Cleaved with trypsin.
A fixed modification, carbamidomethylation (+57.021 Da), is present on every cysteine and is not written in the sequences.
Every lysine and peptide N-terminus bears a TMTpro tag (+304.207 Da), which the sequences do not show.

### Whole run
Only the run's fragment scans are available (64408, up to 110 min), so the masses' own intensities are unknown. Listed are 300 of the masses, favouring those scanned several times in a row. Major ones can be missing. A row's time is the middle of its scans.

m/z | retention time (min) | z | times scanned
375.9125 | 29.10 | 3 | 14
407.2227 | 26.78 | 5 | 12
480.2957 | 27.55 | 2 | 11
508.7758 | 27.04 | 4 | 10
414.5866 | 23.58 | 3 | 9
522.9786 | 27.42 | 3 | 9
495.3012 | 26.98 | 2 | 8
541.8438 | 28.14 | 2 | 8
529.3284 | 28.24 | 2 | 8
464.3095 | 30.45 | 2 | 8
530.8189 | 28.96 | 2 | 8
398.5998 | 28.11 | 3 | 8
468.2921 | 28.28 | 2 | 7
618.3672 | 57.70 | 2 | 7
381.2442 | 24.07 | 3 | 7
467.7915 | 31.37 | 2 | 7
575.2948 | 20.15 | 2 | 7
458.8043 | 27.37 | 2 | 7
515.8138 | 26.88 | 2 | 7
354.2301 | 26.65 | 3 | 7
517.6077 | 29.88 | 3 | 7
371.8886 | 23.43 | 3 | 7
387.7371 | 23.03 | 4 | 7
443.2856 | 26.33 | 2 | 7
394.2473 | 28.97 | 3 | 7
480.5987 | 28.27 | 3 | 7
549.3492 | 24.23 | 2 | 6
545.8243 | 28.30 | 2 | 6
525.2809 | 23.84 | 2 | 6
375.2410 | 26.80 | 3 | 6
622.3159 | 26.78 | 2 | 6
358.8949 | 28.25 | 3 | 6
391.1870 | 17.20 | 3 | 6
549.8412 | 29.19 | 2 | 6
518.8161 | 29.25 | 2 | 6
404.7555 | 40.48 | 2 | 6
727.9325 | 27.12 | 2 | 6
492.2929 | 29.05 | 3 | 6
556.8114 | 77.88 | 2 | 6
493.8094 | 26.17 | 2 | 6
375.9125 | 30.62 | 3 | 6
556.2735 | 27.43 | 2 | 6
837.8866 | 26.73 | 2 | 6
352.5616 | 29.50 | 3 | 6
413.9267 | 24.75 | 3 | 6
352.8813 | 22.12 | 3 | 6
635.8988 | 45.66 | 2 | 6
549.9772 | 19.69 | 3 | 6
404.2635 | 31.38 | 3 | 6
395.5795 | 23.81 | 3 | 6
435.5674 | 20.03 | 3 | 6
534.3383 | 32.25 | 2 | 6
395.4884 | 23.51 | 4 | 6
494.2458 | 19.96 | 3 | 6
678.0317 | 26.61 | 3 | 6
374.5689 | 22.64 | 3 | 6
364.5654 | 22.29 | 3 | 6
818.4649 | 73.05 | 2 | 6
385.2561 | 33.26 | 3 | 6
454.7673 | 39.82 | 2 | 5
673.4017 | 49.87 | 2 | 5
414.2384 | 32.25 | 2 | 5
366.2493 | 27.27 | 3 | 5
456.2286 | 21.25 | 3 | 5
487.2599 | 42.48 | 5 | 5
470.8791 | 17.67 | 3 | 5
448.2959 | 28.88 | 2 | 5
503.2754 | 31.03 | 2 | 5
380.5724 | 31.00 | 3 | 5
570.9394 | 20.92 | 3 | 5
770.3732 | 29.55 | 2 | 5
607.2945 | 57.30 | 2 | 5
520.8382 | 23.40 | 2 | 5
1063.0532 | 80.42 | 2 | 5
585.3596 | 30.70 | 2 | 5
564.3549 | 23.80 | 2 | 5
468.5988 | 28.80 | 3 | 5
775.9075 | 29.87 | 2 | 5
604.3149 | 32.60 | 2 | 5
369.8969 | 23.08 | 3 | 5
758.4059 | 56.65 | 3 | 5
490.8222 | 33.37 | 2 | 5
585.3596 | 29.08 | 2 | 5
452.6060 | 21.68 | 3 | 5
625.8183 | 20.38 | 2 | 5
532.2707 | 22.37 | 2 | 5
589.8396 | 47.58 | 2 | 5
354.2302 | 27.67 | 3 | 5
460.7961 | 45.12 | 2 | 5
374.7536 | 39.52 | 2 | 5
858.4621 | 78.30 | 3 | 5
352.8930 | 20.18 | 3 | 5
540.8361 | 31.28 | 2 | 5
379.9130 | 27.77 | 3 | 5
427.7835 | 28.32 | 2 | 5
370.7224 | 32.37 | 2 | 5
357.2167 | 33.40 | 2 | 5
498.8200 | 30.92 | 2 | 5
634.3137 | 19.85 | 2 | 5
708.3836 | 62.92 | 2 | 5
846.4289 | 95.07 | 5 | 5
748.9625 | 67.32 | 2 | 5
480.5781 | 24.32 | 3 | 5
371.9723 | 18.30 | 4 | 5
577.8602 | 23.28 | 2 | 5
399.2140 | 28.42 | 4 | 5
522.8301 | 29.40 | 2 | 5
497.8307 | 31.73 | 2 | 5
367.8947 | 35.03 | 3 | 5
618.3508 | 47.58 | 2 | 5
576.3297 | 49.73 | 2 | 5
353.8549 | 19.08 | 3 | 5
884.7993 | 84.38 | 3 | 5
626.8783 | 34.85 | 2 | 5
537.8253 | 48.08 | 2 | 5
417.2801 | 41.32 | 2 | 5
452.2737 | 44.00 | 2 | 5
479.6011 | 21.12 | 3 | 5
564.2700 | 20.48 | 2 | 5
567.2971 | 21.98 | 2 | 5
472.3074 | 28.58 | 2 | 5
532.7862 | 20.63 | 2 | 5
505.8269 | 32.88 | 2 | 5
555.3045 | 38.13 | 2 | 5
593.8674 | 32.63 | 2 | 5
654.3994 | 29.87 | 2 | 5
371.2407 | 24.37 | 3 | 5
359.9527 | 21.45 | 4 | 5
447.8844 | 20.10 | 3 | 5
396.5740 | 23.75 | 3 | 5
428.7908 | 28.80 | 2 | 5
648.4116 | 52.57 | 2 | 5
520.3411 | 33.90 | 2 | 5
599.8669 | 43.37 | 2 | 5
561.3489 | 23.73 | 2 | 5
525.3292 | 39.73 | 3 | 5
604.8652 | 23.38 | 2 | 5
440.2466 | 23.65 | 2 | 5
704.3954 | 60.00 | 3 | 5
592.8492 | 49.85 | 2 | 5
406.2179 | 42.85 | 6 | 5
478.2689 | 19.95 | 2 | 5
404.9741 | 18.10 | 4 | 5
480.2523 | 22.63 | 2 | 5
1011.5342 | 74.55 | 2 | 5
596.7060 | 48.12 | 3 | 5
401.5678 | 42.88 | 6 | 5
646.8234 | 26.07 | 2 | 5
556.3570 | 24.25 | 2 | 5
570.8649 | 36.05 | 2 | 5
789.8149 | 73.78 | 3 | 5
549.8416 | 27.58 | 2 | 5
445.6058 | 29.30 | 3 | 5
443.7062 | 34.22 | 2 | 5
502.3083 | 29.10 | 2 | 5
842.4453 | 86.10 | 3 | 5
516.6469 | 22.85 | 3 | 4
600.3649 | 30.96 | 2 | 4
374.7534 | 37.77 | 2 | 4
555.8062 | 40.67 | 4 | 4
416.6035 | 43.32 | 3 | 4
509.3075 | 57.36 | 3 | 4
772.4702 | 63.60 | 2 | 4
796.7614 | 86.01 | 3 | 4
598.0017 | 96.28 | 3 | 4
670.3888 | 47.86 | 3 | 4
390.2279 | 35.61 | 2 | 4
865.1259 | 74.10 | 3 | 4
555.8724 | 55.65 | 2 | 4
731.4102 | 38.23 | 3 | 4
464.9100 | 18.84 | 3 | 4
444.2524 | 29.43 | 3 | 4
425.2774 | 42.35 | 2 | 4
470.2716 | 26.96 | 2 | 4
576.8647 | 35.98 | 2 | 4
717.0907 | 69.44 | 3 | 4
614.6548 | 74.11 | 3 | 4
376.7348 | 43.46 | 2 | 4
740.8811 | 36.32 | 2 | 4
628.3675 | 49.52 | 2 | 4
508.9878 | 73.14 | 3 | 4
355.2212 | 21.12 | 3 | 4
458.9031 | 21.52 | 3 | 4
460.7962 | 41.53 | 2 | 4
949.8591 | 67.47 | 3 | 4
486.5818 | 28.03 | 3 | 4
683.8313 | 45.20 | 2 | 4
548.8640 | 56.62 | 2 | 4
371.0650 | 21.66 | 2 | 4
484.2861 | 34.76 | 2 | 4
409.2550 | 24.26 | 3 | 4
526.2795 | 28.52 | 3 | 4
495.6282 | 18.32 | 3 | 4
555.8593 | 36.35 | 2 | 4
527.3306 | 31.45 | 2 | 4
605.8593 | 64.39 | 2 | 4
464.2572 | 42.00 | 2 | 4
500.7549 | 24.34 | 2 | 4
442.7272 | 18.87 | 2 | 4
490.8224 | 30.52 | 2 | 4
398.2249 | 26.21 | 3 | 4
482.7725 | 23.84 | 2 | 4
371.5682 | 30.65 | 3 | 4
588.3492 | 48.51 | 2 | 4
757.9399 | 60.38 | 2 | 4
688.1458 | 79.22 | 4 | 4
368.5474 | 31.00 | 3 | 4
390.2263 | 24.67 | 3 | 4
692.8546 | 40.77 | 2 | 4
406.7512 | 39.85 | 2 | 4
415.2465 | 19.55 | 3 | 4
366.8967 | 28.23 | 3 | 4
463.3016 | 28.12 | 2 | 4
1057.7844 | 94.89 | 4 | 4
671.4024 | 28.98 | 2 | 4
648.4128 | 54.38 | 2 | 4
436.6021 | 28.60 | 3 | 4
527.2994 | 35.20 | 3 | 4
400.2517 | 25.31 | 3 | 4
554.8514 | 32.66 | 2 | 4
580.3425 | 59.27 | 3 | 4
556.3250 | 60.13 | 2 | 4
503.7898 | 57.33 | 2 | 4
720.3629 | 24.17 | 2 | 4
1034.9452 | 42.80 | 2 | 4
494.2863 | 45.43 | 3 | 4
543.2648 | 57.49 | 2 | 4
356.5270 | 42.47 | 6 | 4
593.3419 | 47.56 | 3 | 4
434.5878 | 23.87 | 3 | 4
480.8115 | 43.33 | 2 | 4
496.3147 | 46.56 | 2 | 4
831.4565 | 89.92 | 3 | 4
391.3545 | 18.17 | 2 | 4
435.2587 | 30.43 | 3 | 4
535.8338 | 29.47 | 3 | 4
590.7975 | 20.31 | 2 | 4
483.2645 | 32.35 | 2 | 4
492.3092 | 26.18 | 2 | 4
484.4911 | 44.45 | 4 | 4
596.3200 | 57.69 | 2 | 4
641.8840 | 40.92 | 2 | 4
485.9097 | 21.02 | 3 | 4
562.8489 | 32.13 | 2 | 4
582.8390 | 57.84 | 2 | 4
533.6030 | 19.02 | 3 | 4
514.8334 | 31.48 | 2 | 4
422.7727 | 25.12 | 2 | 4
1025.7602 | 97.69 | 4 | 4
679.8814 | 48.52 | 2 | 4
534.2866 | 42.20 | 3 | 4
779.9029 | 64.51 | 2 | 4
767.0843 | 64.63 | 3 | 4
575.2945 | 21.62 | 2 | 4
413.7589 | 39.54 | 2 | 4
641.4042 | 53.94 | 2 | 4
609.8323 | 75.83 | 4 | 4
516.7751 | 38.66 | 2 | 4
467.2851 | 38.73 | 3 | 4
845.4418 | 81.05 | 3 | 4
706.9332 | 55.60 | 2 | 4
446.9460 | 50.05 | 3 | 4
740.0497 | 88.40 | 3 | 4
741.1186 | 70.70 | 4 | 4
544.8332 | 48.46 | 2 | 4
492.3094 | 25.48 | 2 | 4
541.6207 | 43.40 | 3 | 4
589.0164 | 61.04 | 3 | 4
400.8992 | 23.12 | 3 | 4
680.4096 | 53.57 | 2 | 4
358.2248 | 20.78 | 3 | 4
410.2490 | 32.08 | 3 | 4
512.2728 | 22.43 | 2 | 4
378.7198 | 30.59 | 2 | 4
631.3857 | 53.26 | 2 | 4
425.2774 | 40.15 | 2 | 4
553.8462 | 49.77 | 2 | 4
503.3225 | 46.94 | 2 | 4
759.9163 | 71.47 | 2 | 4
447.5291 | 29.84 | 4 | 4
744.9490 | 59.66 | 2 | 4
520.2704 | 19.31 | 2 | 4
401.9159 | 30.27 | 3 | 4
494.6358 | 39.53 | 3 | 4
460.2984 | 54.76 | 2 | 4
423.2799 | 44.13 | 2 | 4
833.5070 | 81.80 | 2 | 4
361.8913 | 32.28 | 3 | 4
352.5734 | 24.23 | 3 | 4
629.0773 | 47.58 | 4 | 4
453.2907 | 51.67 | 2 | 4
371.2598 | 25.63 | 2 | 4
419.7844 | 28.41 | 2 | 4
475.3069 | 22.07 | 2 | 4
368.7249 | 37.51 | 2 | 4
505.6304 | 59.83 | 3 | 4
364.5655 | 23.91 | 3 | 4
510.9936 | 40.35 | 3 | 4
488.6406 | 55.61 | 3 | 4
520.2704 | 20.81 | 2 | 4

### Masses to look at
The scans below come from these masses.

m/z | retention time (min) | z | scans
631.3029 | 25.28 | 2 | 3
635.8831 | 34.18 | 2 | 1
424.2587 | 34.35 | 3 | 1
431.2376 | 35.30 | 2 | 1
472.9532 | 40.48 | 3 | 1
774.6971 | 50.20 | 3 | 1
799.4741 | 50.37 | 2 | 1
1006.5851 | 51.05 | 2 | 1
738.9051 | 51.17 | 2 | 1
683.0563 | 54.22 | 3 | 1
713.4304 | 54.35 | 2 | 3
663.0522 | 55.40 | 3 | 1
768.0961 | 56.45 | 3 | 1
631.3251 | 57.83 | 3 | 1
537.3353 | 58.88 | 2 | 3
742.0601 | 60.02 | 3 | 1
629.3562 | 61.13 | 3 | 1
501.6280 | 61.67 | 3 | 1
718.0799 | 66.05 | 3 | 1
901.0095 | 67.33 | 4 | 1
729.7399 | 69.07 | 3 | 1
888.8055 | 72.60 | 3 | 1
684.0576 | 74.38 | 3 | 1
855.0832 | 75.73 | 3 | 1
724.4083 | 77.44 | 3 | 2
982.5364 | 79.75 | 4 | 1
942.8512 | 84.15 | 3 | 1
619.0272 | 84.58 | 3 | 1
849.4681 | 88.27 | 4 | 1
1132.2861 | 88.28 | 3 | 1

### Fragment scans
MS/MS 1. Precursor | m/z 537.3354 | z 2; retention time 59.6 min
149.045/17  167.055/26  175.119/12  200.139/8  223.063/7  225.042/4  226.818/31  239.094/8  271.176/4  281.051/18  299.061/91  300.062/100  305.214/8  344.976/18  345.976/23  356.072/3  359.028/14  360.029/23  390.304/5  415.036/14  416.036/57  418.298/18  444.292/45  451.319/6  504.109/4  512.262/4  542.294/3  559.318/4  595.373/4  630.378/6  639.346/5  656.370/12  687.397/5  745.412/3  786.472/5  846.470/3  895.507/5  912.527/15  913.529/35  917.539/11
Marked peaks: 175.119 [y1+], 444.292 [y4+], 559.318 [y5+], 656.370 [y6+], 418.298 [b1+], 630.378 [b3+], 687.397 [b4+], 786.472 [b5+], 271.176 [y2-NH3+], 542.294 [y5-NH3+], 639.346 [y6-NH3+], 390.304 [a1+], 305.214 [cleaved tag]
Rank 1: LPN(deam)GVLR
Conf.: high

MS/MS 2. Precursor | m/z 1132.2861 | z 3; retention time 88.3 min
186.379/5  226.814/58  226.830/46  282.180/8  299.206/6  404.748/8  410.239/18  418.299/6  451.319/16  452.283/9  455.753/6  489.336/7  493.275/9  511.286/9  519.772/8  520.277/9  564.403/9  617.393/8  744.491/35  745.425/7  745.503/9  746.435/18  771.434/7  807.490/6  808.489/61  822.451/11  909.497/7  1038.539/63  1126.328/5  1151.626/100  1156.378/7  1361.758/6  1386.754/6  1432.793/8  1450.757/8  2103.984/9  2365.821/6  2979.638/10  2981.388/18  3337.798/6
Marked peaks: 451.319 [y1+], 564.403 [y2+], 808.489 [y4+], 404.748 [y4++], 1450.757 [y11+], 418.299 [b1+], 489.336 [b2+], 617.393 [b3+], 746.435 [b4+], 909.497 [b5+], 1038.539 [b6+], 1151.626 [b7+], 1361.758 [b9+], 1432.793 [b10+], 744.491 [y4-CH4SO+], 1386.754 [y11-CH4SO+], 282.180 [int PLA], 410.239 [int PLAQ], 511.286 [int PLAQT]
Rank 1: LAQEYEIPLAQTVAIGDGANDLPM(ox)IK
Conf.: high

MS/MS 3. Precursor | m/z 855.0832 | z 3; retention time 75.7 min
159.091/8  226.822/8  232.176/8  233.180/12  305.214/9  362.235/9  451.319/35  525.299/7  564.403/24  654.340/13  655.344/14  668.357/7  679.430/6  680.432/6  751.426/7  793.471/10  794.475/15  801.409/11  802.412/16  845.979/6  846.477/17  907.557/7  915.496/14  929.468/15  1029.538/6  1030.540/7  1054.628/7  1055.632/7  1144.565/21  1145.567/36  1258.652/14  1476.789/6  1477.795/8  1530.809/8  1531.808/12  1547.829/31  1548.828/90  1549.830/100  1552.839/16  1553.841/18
Marked peaks: 451.319 [y1+], 751.426 [y4+], 668.357 [b3+], 929.468 [b5+], 159.091 [immonium W], 305.214 [cleaved tag]
Rank 1: AYEFNWYYNQEN(deam)GQK
Conf.: low
Other contenders: AYEFNWYYNQENGQ(deam)K (very low)
Localization is not certain.

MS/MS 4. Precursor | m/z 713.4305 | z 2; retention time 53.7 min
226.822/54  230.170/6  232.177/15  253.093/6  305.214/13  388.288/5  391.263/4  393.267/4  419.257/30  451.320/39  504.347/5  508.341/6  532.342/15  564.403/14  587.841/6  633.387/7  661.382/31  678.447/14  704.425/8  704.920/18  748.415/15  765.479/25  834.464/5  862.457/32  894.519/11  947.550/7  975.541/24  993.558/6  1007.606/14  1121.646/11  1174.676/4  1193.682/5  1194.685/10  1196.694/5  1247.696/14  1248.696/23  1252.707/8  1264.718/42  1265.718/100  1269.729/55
Marked peaks: 451.320 [y1+], 564.403 [y2+], 678.447 [y3+], 765.479 [y4+], 894.519 [y5+], 1007.606 [y6+], 419.257 [b1+], 532.342 [b2+], 661.382 [b3+], 748.415 [b4+], 862.457 [b5+], 975.541 [b6+], 391.263 [a1+], 504.347 [a2+], 633.387 [a3+], 834.464 [a5+], 947.550 [a6+], 704.425 [parent-H2O++], 704.920 [parent-NH3++], 305.214 [cleaved tag]
Rank 1: NLESNLK
Conf.: high

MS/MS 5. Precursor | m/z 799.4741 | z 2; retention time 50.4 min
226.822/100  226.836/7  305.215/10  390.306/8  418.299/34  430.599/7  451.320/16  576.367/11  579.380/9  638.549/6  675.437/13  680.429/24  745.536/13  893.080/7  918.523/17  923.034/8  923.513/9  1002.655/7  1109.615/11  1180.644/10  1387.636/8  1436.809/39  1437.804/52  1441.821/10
Marked peaks: 451.320 [y1+], 579.380 [y2+], 680.429 [y3+], 923.513 [y5+], 1109.615 [y7+], 1180.644 [y8+], 418.299 [b1+], 576.367 [b3+], 675.437 [b4+], 918.523 [b6+], 390.306 [a1+], 305.215 [cleaved tag]
Rank 1: IASVQN(deam)TQK
Conf.: medium
Other contenders: IASVQ(deam)NTQK (very low)
Localization is not certain.

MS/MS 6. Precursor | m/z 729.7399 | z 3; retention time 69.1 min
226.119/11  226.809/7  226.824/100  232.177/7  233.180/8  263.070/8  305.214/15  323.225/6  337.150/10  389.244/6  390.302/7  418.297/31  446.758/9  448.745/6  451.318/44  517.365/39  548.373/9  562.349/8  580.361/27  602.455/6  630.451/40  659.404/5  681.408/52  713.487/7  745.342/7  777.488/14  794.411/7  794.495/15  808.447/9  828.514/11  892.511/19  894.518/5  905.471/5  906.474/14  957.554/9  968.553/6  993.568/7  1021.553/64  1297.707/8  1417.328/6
Marked peaks: 451.318 [y1+], 580.361 [y2+], 681.408 [y3+], 794.495 [y4+], 968.553 [y6+], 418.297 [b1+], 517.365 [b2+], 630.451 [b3+], 777.488 [b4+], 892.511 [b5+], 1021.553 [b6+], 562.349 [y2-H2O+], 713.487 [b4-CH4SO+], 828.514 [b5-CH4SO+], 957.554 [b6-CH4SO+], 390.302 [a1+], 602.455 [a3+], 263.070 [int M(ox)D], 305.214 [cleaved tag]
Rank 1: IVIM(ox)DEPTSSLTEK
Conf.: high

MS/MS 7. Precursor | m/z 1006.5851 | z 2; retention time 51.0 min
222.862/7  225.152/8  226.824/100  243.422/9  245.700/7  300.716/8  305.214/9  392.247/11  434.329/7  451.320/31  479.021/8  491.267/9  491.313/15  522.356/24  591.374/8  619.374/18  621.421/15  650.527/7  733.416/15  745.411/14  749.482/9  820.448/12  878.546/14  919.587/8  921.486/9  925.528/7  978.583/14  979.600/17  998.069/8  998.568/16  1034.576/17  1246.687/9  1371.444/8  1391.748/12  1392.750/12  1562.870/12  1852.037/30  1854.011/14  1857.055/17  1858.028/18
Marked peaks: 451.320 [y1+], 522.356 [y2+], 621.421 [y3+], 749.482 [y4+], 978.583 [y6+], 392.247 [b1+], 491.313 [b2+], 619.374 [b3+], 733.416 [b5+], 820.448 [b6+], 921.486 [b7+], 1034.576 [b8+], 1391.748 [b11+], 591.374 [a3+], 998.069 [parent-NH3++], 305.214 [cleaved tag], 998.568 [parent-NH3++ iso1], 1392.750 [b11+ iso1]
Rank 1: SVQGGSTITQQVAK
Conf.: high

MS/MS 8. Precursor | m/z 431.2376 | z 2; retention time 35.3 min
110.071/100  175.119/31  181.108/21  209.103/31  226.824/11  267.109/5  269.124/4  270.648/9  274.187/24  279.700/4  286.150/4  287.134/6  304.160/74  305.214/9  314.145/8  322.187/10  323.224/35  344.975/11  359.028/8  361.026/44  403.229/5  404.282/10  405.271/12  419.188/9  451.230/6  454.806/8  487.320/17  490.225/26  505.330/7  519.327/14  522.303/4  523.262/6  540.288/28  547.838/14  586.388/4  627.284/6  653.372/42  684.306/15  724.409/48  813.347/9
Marked peaks: none made
Rank 1: no reliable match

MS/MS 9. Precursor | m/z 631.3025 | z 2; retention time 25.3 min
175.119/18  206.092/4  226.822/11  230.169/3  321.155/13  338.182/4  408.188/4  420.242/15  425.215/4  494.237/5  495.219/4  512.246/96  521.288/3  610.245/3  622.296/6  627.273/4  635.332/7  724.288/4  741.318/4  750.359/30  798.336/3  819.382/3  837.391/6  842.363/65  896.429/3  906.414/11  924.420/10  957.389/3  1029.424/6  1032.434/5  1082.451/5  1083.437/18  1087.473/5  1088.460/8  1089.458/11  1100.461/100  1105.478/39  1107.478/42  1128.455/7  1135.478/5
Marked peaks: 175.119 [y1+], 338.182 [y2+], 425.215 [y3+], 512.246 [y4+], 627.273 [y5+], 741.318 [y6+], 842.363 [y7+], 420.242 [b1+], 521.288 [b2+], 635.332 [b3+], 750.359 [b4+], 837.391 [b5+], 924.420 [b6+], 321.155 [y2-NH3+], 408.188 [y3-NH3+], 494.237 [y4-H2O+], 495.219 [y4-NH3+], 610.245 [y5-NH3+], 724.288 [y6-NH3+], 819.382 [b5-H2O+], 906.414 [b6-H2O+], 896.429 [a6+], 622.296 [parent-H2O++]
Rank 1: DTNDSSYR
Conf.: high

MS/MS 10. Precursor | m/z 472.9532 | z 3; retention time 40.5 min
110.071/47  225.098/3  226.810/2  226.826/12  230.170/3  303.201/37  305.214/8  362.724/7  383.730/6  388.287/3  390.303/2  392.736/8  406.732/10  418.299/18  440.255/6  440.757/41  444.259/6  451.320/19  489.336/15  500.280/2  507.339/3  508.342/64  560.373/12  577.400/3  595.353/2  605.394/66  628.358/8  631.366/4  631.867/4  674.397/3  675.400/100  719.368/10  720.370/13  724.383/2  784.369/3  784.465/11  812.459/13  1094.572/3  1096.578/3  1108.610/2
Marked peaks: 451.320 [y1+], 508.342 [y2+], 605.394 [y3+], 303.201 [y3++], 500.280 [y7++], 418.299 [b1+], 489.336 [b2+], 560.373 [b3+], 675.400 [b4+], 812.459 [b5+], 406.732 [b5++], 390.303 [a1+], 784.465 [a5+], 110.071 [immonium H], 305.214 [cleaved tag]
Rank 1: LAADHPGK
Conf.: high

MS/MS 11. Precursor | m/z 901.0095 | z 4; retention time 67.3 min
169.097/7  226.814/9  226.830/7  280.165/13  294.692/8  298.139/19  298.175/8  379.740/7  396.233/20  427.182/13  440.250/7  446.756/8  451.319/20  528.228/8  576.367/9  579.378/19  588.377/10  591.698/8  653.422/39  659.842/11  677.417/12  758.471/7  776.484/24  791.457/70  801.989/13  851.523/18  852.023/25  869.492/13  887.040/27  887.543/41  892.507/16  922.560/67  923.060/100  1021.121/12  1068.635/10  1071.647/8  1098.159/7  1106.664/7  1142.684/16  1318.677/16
Marked peaks: 451.319 [y1+], 579.378 [y2+], 791.457 [y4+], 396.233 [y4++], 892.507 [y5+], 446.756 [y5++], 1318.677 [y9+], 659.842 [y9++], 576.367 [b3+], 677.417 [b4+], 776.484 [b5+], 653.422 [b7++], 801.989 [b10++], 851.523 [b11++], 887.040 [b12++], 922.560 [b13++], 1106.664 [b17++], 758.471 [b5-H2O+], 1098.159 [b17-NH3++], 169.097 [int AP], 280.165 [int TVP-H2O], 298.139 [int PEA], 298.175 [int TVP], 427.182 [int PAEE], 440.250 [int PVTAA], 528.228 [int PAEET], 852.023 [b11++ iso1], 887.543 [b12++ iso1], 923.060 [b13++ iso1]
Rank 1: TAVTVPKPEAVAAPVTAAPAEETPDQK
Conf.: high

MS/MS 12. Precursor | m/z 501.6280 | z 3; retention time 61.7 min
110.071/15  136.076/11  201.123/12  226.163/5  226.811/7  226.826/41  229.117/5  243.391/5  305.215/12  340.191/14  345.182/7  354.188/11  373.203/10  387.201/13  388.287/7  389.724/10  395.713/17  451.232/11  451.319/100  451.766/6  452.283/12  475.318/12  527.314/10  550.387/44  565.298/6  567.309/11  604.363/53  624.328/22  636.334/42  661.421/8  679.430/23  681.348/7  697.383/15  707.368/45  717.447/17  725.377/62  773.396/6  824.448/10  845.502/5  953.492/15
Marked peaks: 451.319 [y1+], 226.163 [y1++], 550.387 [y2+], 679.430 [y3+], 452.283 [b1+], 567.309 [b2+], 624.328 [b3+], 725.377 [b4+], 824.448 [b5+], 953.492 [b6+], 661.421 [y3-H2O+], 707.368 [b4-H2O+], 697.383 [a4+], 201.123 [int TV], 229.117 [int VE], 305.215 [cleaved tag]
Rank 1: FDGTVEVK
Conf.: high

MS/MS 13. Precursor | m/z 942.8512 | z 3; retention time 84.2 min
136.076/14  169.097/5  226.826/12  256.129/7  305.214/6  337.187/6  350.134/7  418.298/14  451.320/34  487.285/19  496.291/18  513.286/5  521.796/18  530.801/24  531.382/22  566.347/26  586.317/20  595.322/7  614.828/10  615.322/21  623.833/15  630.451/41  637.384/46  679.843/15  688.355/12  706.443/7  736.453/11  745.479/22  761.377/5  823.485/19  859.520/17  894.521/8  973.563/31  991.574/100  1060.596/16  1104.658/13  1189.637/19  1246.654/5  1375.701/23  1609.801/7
Marked peaks: 451.320 [y1+], 566.347 [y2+], 637.384 [y3+], 736.453 [y4+], 823.485 [y5+], 894.521 [y6+], 991.574 [y7+], 496.291 [y7++], 1104.658 [y8+], 418.298 [b1+], 531.382 [b2+], 630.451 [b3+], 745.479 [b4+], 859.520 [b5+], 973.563 [b6+], 1060.596 [b7+], 1189.637 [b8+], 1246.654 [b9+], 1375.701 [b10+], 1609.801 [b12+], 487.285 [y7-H2O++], 169.097 [int PA], 256.129 [int PAS], 350.134 [int GEY], 136.076 [immonium Y], 305.214 [cleaved tag]
Rank 1: LLVDNNSEGEYAIIPASVADK
Conf.: high

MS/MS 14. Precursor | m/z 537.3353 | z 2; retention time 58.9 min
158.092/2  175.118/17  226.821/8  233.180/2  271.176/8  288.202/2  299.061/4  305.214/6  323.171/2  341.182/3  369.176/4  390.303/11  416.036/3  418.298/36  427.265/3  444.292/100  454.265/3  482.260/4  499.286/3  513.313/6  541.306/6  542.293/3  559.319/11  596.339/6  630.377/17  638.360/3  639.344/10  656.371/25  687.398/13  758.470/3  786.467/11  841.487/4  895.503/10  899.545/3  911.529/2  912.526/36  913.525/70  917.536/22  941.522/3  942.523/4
The same precursor as scan 1. The peaks in common include scan 1's b1+, b3+, b4+, b5+, y1+, y4+, y5+ and y6+.
Marked peaks: 175.118 [y1+], 288.202 [y2+], 444.292 [y4+], 559.319 [y5+], 656.371 [y6+], 418.298 [b1+], 630.377 [b3+], 687.398 [b4+], 786.467 [b5+], 899.545 [b6+], 158.092 [y1-NH3+], 271.176 [y2-NH3+], 427.265 [y4-NH3+], 542.293 [y5-NH3+], 639.344 [y6-NH3+], 390.303 [a1+], 758.470 [a5+], 369.176 [int PN(deam)GV], 482.260 [int PN(deam)GVL], 305.214 [cleaved tag]
Rank 1: LPN(deam)GVLR
Conf.: high

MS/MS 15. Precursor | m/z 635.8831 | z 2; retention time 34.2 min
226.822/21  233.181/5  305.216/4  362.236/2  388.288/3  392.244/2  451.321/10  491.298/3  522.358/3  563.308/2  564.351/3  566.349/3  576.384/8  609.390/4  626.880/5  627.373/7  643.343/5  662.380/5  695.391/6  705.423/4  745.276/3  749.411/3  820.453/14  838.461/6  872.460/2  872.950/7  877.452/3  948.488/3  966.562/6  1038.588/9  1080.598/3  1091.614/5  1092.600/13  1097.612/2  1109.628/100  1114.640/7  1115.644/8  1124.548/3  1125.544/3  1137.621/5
Marked peaks: 451.321 [y1+], 522.358 [y2+], 609.390 [y3+], 362.236 [b1+], 563.308 [b3+], 662.380 [b4+], 749.411 [b5+], 820.453 [b6+], 626.880 [parent-H2O++], 627.373 [parent-NH3++], 305.216 [cleaved tag]
Rank 1: GSNVSAK
Conf.: high

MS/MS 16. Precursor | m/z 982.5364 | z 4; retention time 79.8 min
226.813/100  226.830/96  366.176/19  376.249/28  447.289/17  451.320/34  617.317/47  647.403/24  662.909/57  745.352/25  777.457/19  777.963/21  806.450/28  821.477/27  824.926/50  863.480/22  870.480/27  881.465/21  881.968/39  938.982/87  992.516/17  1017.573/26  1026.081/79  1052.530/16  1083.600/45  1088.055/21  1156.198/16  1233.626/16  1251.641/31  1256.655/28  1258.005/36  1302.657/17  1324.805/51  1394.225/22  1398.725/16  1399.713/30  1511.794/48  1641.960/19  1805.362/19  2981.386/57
Marked peaks: 451.320 [y1+], 1324.805 [y6+], 662.909 [y6++], 777.457 [y9++], 1026.081 [y14++], 1083.600 [y15++], 376.249 [b1+], 447.289 [b2+], 647.403 [b4+], 863.480 [b6+], 992.516 [b7+], 1251.641 [b10+], 1398.725 [b11+], 1511.794 [b12+], 824.926 [b13++], 881.465 [b14++], 938.982 [b15++], 1017.573 [y14-NH3++], 1233.626 [b10-H2O+], 366.176 [int HLD], 777.963 [y9++ iso1], 881.968 [b14++ iso1]
Rank 1: AALSTDETTGFIHLDPEALSGATPETNKK
Conf.: high

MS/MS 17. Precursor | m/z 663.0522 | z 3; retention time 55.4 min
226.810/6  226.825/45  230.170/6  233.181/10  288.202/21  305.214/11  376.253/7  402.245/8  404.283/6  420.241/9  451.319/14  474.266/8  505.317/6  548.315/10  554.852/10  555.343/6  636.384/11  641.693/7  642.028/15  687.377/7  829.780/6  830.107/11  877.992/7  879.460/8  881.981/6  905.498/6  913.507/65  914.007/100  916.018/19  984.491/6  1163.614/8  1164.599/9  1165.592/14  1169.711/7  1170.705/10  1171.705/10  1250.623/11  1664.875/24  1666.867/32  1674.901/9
Marked peaks: 288.202 [y2+], 474.266 [y4+], 879.460 [y7+], 505.317 [b4++], 554.852 [b5++], 636.384 [b6++], 305.214 [cleaved tag]
Rank 1: KGSQVYIEGQ(deam)LR
Conf.: medium

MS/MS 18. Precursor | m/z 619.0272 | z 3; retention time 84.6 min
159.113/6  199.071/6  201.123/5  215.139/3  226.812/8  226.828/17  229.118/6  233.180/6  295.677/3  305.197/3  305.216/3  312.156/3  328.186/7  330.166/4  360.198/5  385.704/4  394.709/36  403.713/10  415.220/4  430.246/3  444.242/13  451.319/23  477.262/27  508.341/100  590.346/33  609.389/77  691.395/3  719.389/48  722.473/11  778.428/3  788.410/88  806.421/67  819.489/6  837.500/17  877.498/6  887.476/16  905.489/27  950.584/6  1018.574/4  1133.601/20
Marked peaks: 451.319 [y1+], 508.341 [y2+], 609.389 [y3+], 305.197 [y3++], 722.473 [y4+], 837.500 [y5+], 950.584 [y6+], 477.262 [b2+], 590.346 [b3+], 719.389 [b4+], 806.421 [b5+], 905.489 [b6+], 1018.574 [b7+], 1133.601 [b8+], 819.489 [y5-H2O+], 788.410 [b5-H2O+], 887.476 [b6-H2O+], 691.395 [a4+], 778.428 [a5+], 877.498 [a6+], 201.123 [int DL-CO], 215.139 [int LT], 229.118 [int DL], 312.156 [int LES-H2O], 328.186 [int VLD], 330.166 [int LES], 415.220 [int SVLD], 305.216 [cleaved tag]
Rank 1: GDLESVLDLTGK
Conf.: high

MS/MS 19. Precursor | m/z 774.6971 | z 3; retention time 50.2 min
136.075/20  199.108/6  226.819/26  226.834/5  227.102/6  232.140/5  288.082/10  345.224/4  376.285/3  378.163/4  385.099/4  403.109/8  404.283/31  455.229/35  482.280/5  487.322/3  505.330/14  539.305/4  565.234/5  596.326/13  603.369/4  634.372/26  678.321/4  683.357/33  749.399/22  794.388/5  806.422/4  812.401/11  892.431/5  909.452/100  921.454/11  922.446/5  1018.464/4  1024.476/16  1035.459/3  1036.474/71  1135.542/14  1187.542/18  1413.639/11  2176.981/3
Marked peaks: 232.140 [y2+], 345.224 [y3+], 482.280 [y4+], 539.305 [y5+], 596.326 [y6+], 683.357 [y7+], 812.401 [y8+], 909.452 [y9+], 455.229 [y9++], 1024.476 [y10+], 1187.542 [y11+], 404.283 [b1+], 505.330 [b2+], 634.372 [b3+], 749.399 [b4+], 806.422 [b5+], 921.454 [b6+], 1036.474 [b7+], 1135.542 [b8+], 1413.639 [b10+], 794.388 [y8-H2O+], 892.431 [y9-NH3+], 487.322 [b2-H2O+], 1018.464 [b7-H2O+], 376.285 [a1+], 199.108 [int PE-CO], 227.102 [int PE], 288.082 [int DGD], 378.163 [int DVY], 403.109 [int DGDD], 565.234 [int PESGGH], 136.075 [immonium Y]
Rank 1: VTEDGDDVYDPESGGHIGR
Conf.: high

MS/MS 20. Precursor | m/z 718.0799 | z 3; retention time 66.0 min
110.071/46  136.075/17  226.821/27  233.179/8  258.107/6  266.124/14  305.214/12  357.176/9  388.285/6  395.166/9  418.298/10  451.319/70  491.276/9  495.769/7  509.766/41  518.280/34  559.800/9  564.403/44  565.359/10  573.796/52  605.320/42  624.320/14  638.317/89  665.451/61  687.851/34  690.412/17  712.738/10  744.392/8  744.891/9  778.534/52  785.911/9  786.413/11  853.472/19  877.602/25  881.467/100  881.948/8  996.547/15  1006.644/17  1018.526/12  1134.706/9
Marked peaks: 451.319 [y1+], 564.403 [y2+], 665.451 [y3+], 778.534 [y4+], 877.602 [y5+], 1006.644 [y6+], 1134.706 [y7+], 491.276 [b2+], 605.320 [b3+], 881.467 [b5+], 1018.526 [b6+], 509.766 [b6++], 573.796 [b7++], 638.317 [b8++], 687.851 [b9++], 744.392 [b10++], 785.911 [b11-H2O++], 853.472 [a5+], 258.107 [int QE], 266.124 [int HQ], 357.176 [int ENL], 395.166 [int HQE], 110.071 [immonium H], 136.075 [immonium Y], 305.214 [cleaved tag], 744.891 [b10++ iso1], 786.413 [b11-H2O++ iso1]
Rank 1: GENLYHQEVLTLK
Conf.: high

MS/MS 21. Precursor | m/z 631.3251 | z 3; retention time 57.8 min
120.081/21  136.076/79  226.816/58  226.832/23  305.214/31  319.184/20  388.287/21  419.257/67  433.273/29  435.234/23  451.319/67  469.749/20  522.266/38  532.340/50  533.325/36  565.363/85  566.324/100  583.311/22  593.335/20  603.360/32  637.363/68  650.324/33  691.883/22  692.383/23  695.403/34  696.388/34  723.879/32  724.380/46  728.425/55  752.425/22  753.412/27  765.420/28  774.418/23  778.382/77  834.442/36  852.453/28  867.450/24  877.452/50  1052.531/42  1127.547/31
Marked peaks: 435.234 [y3+], 522.266 [y4+], 650.324 [y5+], 778.382 [y6+], 877.452 [y7+], 1127.547 [y9+], 419.257 [b1+], 566.324 [b2+], 637.363 [b3+], 765.420 [b4+], 852.453 [b5+], 834.442 [b5-H2O+], 120.081 [immonium F], 136.076 [immonium Y], 305.214 [cleaved tag]
Rank 1: NFAQSYVQQSPYR
Conf.: high

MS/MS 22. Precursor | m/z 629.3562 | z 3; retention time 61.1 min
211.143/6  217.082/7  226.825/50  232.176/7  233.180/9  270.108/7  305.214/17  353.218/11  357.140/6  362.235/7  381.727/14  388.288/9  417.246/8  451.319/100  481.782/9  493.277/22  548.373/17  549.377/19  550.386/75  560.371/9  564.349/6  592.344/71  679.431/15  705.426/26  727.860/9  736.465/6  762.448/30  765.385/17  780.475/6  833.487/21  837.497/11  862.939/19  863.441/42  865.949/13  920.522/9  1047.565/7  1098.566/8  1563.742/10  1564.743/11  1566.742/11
Marked peaks: 451.319 [y1+], 550.386 [y2+], 679.431 [y3+], 780.475 [y4+], 837.497 [y5+], 362.235 [b1+], 493.277 [b2+], 592.344 [b3+], 705.426 [b4+], 762.448 [b5+], 833.487 [b6+], 920.522 [b7+], 564.349 [a3+], 217.082 [int SE], 305.214 [cleaved tag]
Rank 1: GMVIGASEGTEVK
Conf.: high

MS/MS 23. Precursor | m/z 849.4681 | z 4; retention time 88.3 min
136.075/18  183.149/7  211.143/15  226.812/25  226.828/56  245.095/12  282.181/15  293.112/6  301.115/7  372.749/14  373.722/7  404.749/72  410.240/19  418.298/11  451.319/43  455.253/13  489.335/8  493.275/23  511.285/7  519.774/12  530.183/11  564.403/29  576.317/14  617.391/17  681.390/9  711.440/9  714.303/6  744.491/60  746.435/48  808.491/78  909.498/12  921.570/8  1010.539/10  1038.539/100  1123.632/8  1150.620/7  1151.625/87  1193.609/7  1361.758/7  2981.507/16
The same neutral mass as scan 2, in a different charge state and at about the same time. The peaks in common include scan 2's b5+, b6+, b7+, b9+, y1+, y2+, y4+ and y4++.
Marked peaks: 451.319 [y1+], 564.403 [y2+], 711.440 [y3+], 808.491 [y4+], 404.749 [y4++], 921.570 [y5+], 418.298 [b1+], 489.335 [b2+], 617.391 [b3+], 746.435 [b4+], 909.498 [b5+], 1038.539 [b6+], 1151.625 [b7+], 1361.758 [b9+], 744.491 [y4-CH4SO+], 372.749 [y4-CH4SO++], 1010.539 [a6+], 1123.632 [a7+], 183.149 [int IP-CO], 211.143 [int IP], 245.095 [int PM(ox)], 282.181 [int PLA], 293.112 [int EY], 301.115 [int AND], 410.240 [int PLAQ], 511.285 [int PLAQT], 136.075 [immonium Y]
Rank 1: LAQEYEIPLAQTVAIGDGANDLPM(ox)IK
Conf.: high

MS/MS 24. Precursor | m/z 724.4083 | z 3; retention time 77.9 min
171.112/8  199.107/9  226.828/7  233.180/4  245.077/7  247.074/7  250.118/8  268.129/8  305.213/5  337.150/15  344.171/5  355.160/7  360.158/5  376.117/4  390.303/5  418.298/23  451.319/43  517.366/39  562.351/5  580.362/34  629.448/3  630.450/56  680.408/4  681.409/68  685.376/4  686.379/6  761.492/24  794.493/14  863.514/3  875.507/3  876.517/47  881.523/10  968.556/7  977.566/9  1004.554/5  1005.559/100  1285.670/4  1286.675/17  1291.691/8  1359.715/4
Relative to scan 6, this peptide measures about 15.99 Da lighter. Recurring here: scan 6's b1+, b2+, b3+, y1+, y2+, y3+, y4+ and y6+. Shifted by that mass: that scan's b4+ to 761.492, b5+ to 876.517, b6+ to 1005.559.
Marked peaks: 451.319 [y1+], 580.362 [y2+], 681.409 [y3+], 794.493 [y4+], 881.523 [y5+], 968.556 [y6+], 418.298 [b1+], 517.366 [b2+], 630.450 [b3+], 761.492 [b4+], 876.517 [b5+], 1005.559 [b6+], 562.351 [y2-H2O+], 863.514 [y5-H2O+], 1359.715 [b10-H2O+], 390.303 [a1+], 977.566 [a6+], 171.112 [int PT-CO], 199.107 [int PT], 245.077 [int DE], 247.074 [int MD], 360.158 [int IMD], 376.117 [int MDE], 305.213 [cleaved tag]
Rank 1: IVIMDEPTSSLTEK
Conf.: high

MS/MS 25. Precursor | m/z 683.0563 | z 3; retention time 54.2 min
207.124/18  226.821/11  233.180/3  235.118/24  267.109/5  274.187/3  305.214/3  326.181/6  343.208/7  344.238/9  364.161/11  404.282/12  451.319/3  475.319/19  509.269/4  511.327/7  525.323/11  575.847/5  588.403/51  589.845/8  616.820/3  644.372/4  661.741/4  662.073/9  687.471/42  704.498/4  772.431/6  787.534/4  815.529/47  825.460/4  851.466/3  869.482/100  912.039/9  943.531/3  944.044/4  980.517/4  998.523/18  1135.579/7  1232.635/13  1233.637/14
Marked peaks: 343.208 [y3+], 644.372 [y6+], 772.431 [y8+], 869.482 [y9+], 998.523 [y10+], 1135.579 [y11+], 1232.635 [y12+], 616.820 [y12++], 404.282 [b1+], 475.319 [b2+], 588.403 [b3+], 687.471 [b4+], 815.529 [b5+], 525.323 [b7++], 589.845 [b8++], 326.181 [y3-NH3+], 851.466 [y9-H2O+], 980.517 [y10-H2O+], 787.534 [a5+], 207.124 [int PH-CO], 235.118 [int PH], 267.109 [int HE], 364.161 [int PHE], 305.214 [cleaved tag], 1233.637 [y12+ iso1]
Rank 1: VALVQPHEPGATTVPAR
Conf.: high

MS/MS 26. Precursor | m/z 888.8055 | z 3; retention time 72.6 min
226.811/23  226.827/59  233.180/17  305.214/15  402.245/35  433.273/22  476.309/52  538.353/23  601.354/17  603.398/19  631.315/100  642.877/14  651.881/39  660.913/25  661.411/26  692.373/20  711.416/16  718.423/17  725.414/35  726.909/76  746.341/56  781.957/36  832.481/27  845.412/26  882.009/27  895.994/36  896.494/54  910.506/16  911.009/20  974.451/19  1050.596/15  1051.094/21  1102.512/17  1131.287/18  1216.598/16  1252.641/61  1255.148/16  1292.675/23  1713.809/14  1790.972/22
Marked peaks: 402.245 [y3+], 631.315 [y5+], 746.341 [y6+], 845.412 [y7+], 974.451 [y8+], 1102.512 [y9+], 1713.809 [y14+], 476.309 [b3++], 601.354 [b5++], 651.881 [b6++], 725.414 [b7++], 781.957 [b8++], 910.506 [b10++], 642.877 [b6-H2O++], 305.214 [cleaved tag], 911.009 [b10++ iso1]
Rank 1: KVDYSTFLQEVN(deam)NDQVR
Conf.: high

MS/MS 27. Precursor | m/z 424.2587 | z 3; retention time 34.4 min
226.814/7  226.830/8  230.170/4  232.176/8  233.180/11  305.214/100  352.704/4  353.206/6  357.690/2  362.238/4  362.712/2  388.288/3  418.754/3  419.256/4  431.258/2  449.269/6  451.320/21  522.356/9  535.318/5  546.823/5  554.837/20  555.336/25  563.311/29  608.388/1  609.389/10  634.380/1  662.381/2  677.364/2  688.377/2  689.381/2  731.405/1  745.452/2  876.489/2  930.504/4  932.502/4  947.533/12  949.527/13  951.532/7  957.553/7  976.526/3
The same neutral mass as scan 15, in a different charge state and at about the same time. Recurring here: scan 15's b1+, b3+, b4+, y1+, y2+ and y3+.
Marked peaks: 451.320 [y1+], 522.356 [y2+], 609.389 [y3+], 362.238 [b1+], 449.269 [b2+], 563.311 [b3+], 662.381 [b4+], 431.258 [b2-H2O+], 731.405 [b5-H2O+], 535.318 [a3+], 634.380 [a4+], 305.214 [cleaved tag]
Rank 1: GSNVSAK
Conf.: high

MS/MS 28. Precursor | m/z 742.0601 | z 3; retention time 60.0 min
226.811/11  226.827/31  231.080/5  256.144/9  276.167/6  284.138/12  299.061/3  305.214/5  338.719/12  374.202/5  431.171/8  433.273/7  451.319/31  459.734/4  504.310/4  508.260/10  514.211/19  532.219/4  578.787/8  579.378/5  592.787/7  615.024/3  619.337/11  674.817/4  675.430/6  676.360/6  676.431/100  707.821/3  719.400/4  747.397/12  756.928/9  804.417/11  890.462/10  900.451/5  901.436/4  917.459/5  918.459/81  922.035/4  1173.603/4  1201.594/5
Marked peaks: 451.319 [y1+], 579.378 [y2+], 676.431 [y3+], 338.719 [y3++], 433.273 [b1+], 504.310 [b2+], 619.337 [b3+], 676.360 [b4+], 747.397 [b5+], 804.417 [b6+], 918.459 [b7+], 1201.594 [b9+], 900.451 [b7-H2O+], 901.436 [b7-NH3+], 719.400 [a5+], 890.462 [a7+], 1173.603 [a9+], 256.144 [int PW-CO], 284.138 [int PW], 431.171 [int PWM(ox)], 532.219 [int PWM(ox)T], 305.214 [cleaved tag]
Rank 1: QADGAGNPWM(ox)TVPQK
Conf.: high

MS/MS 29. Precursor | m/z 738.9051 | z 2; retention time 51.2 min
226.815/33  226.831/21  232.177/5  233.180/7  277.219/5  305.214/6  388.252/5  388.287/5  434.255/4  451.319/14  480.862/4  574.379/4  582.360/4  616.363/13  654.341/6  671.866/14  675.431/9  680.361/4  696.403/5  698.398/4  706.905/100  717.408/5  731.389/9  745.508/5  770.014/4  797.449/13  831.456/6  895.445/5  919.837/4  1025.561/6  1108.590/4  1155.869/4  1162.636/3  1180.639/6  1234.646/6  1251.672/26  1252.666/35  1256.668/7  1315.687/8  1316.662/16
Marked peaks: 451.319 [y1+], 582.360 [y2+], 696.403 [y3+], 797.449 [y4+], 1025.561 [y6+], 680.361 [b3+], 895.445 [b5+], 616.363 [b3-CH4SO+], 717.408 [b4-CH4SO+], 831.456 [b5-CH4SO+], 706.905 [parent-CH4SO++], 305.214 [cleaved tag]
Rank 1: M(ox)LDTNMK
Conf.: fairly high

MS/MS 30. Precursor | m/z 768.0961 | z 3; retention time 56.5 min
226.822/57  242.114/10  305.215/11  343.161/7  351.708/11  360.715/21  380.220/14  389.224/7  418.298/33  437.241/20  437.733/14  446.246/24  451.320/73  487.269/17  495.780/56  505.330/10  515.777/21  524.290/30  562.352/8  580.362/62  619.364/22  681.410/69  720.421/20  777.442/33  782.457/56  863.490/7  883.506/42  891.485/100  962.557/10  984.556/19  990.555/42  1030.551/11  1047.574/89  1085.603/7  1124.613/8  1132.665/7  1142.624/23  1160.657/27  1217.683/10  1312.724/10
Marked peaks: 451.320 [y1+], 580.362 [y2+], 681.410 [y3+], 782.457 [y4+], 883.506 [y5+], 984.556 [y6+], 1085.603 [y7+], 1142.624 [y8+], 1312.724 [y10+], 418.298 [b1+], 505.330 [b2+], 720.421 [b4+], 777.442 [b5+], 891.485 [b6+], 990.555 [b7+], 1047.574 [b8+], 1160.657 [b9+], 1217.683 [b10+], 562.352 [y2-H2O+], 1124.613 [y8-H2O+], 1030.551 [b8-NH3+], 863.490 [a6+], 962.557 [a7+], 1132.665 [a9+], 305.215 [cleaved tag]
Rank 1: ISNTGNVGIGTTTTTEK
Conf.: high

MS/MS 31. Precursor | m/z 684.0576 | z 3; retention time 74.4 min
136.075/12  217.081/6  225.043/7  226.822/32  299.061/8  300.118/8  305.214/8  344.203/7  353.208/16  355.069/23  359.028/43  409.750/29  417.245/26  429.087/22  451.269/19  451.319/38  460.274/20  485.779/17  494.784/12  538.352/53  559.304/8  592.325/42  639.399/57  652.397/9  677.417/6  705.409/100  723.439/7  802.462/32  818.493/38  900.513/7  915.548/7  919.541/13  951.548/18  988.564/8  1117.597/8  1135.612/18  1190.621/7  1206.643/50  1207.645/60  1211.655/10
Marked peaks: 451.319 [y1+], 538.352 [y2+], 639.399 [y3+], 802.462 [y4+], 915.548 [y5+], 592.325 [b3+], 705.409 [b4+], 818.493 [b5+], 919.541 [b6+], 1135.612 [b8+], 988.564 [b7-H2O+], 1117.597 [b8-H2O+], 677.417 [a4+], 217.081 [int SE], 136.075 [immonium Y], 305.214 [cleaved tag]
Rank 1: GETILTSELYTSK
Conf.: high

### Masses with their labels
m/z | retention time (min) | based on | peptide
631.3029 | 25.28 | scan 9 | DTNDSSYR
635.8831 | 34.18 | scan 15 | GSNVSAK
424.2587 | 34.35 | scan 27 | GSNVSAK
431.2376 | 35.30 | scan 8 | no label
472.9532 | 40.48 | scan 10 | LAADHPGK
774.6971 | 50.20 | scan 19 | VTEDGDDVYDPESGGHIGR
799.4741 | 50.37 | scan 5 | IASVQN(deam)TQK (site uncertain)
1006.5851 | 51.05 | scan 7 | SVQGGSTITQQVAK
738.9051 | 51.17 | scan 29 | M(ox)LDTNMK
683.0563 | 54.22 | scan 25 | VALVQPHEPGATTVPAR
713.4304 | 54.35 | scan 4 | NLESNLK
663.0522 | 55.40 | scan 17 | KGSQVYIEGQ(deam)LR (uncertain)
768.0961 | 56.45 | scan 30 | ISNTGNVGIGTTTTTEK
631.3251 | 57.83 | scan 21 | NFAQSYVQQSPYR
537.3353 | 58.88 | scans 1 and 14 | LPN(deam)GVLR
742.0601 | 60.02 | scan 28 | QADGAGNPWM(ox)TVPQK
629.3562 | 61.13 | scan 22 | GMVIGASEGTEVK
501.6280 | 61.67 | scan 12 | FDGTVEVK
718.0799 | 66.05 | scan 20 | GENLYHQEVLTLK
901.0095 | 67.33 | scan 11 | TAVTVPKPEAVAAPVTAAPAEETPDQK
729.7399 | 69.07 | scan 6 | IVIM(ox)DEPTSSLTEK
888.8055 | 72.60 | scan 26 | KVDYSTFLQEVN(deam)NDQVR
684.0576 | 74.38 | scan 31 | GETILTSELYTSK
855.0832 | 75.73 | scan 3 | AYEFNWYYNQEN(deam)GQK (uncertain)
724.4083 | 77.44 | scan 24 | IVIMDEPTSSLTEK
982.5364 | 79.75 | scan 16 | AALSTDETTGFIHLDPEALSGATPETNKK
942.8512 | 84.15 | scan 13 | LLVDNNSEGEYAIIPASVADK
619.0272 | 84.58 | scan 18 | GDLESVLDLTGK
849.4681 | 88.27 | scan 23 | LAQEYEIPLAQTVAIGDGANDLPM(ox)IK
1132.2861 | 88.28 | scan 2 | LAQEYEIPLAQTVAIGDGANDLPM(ox)IK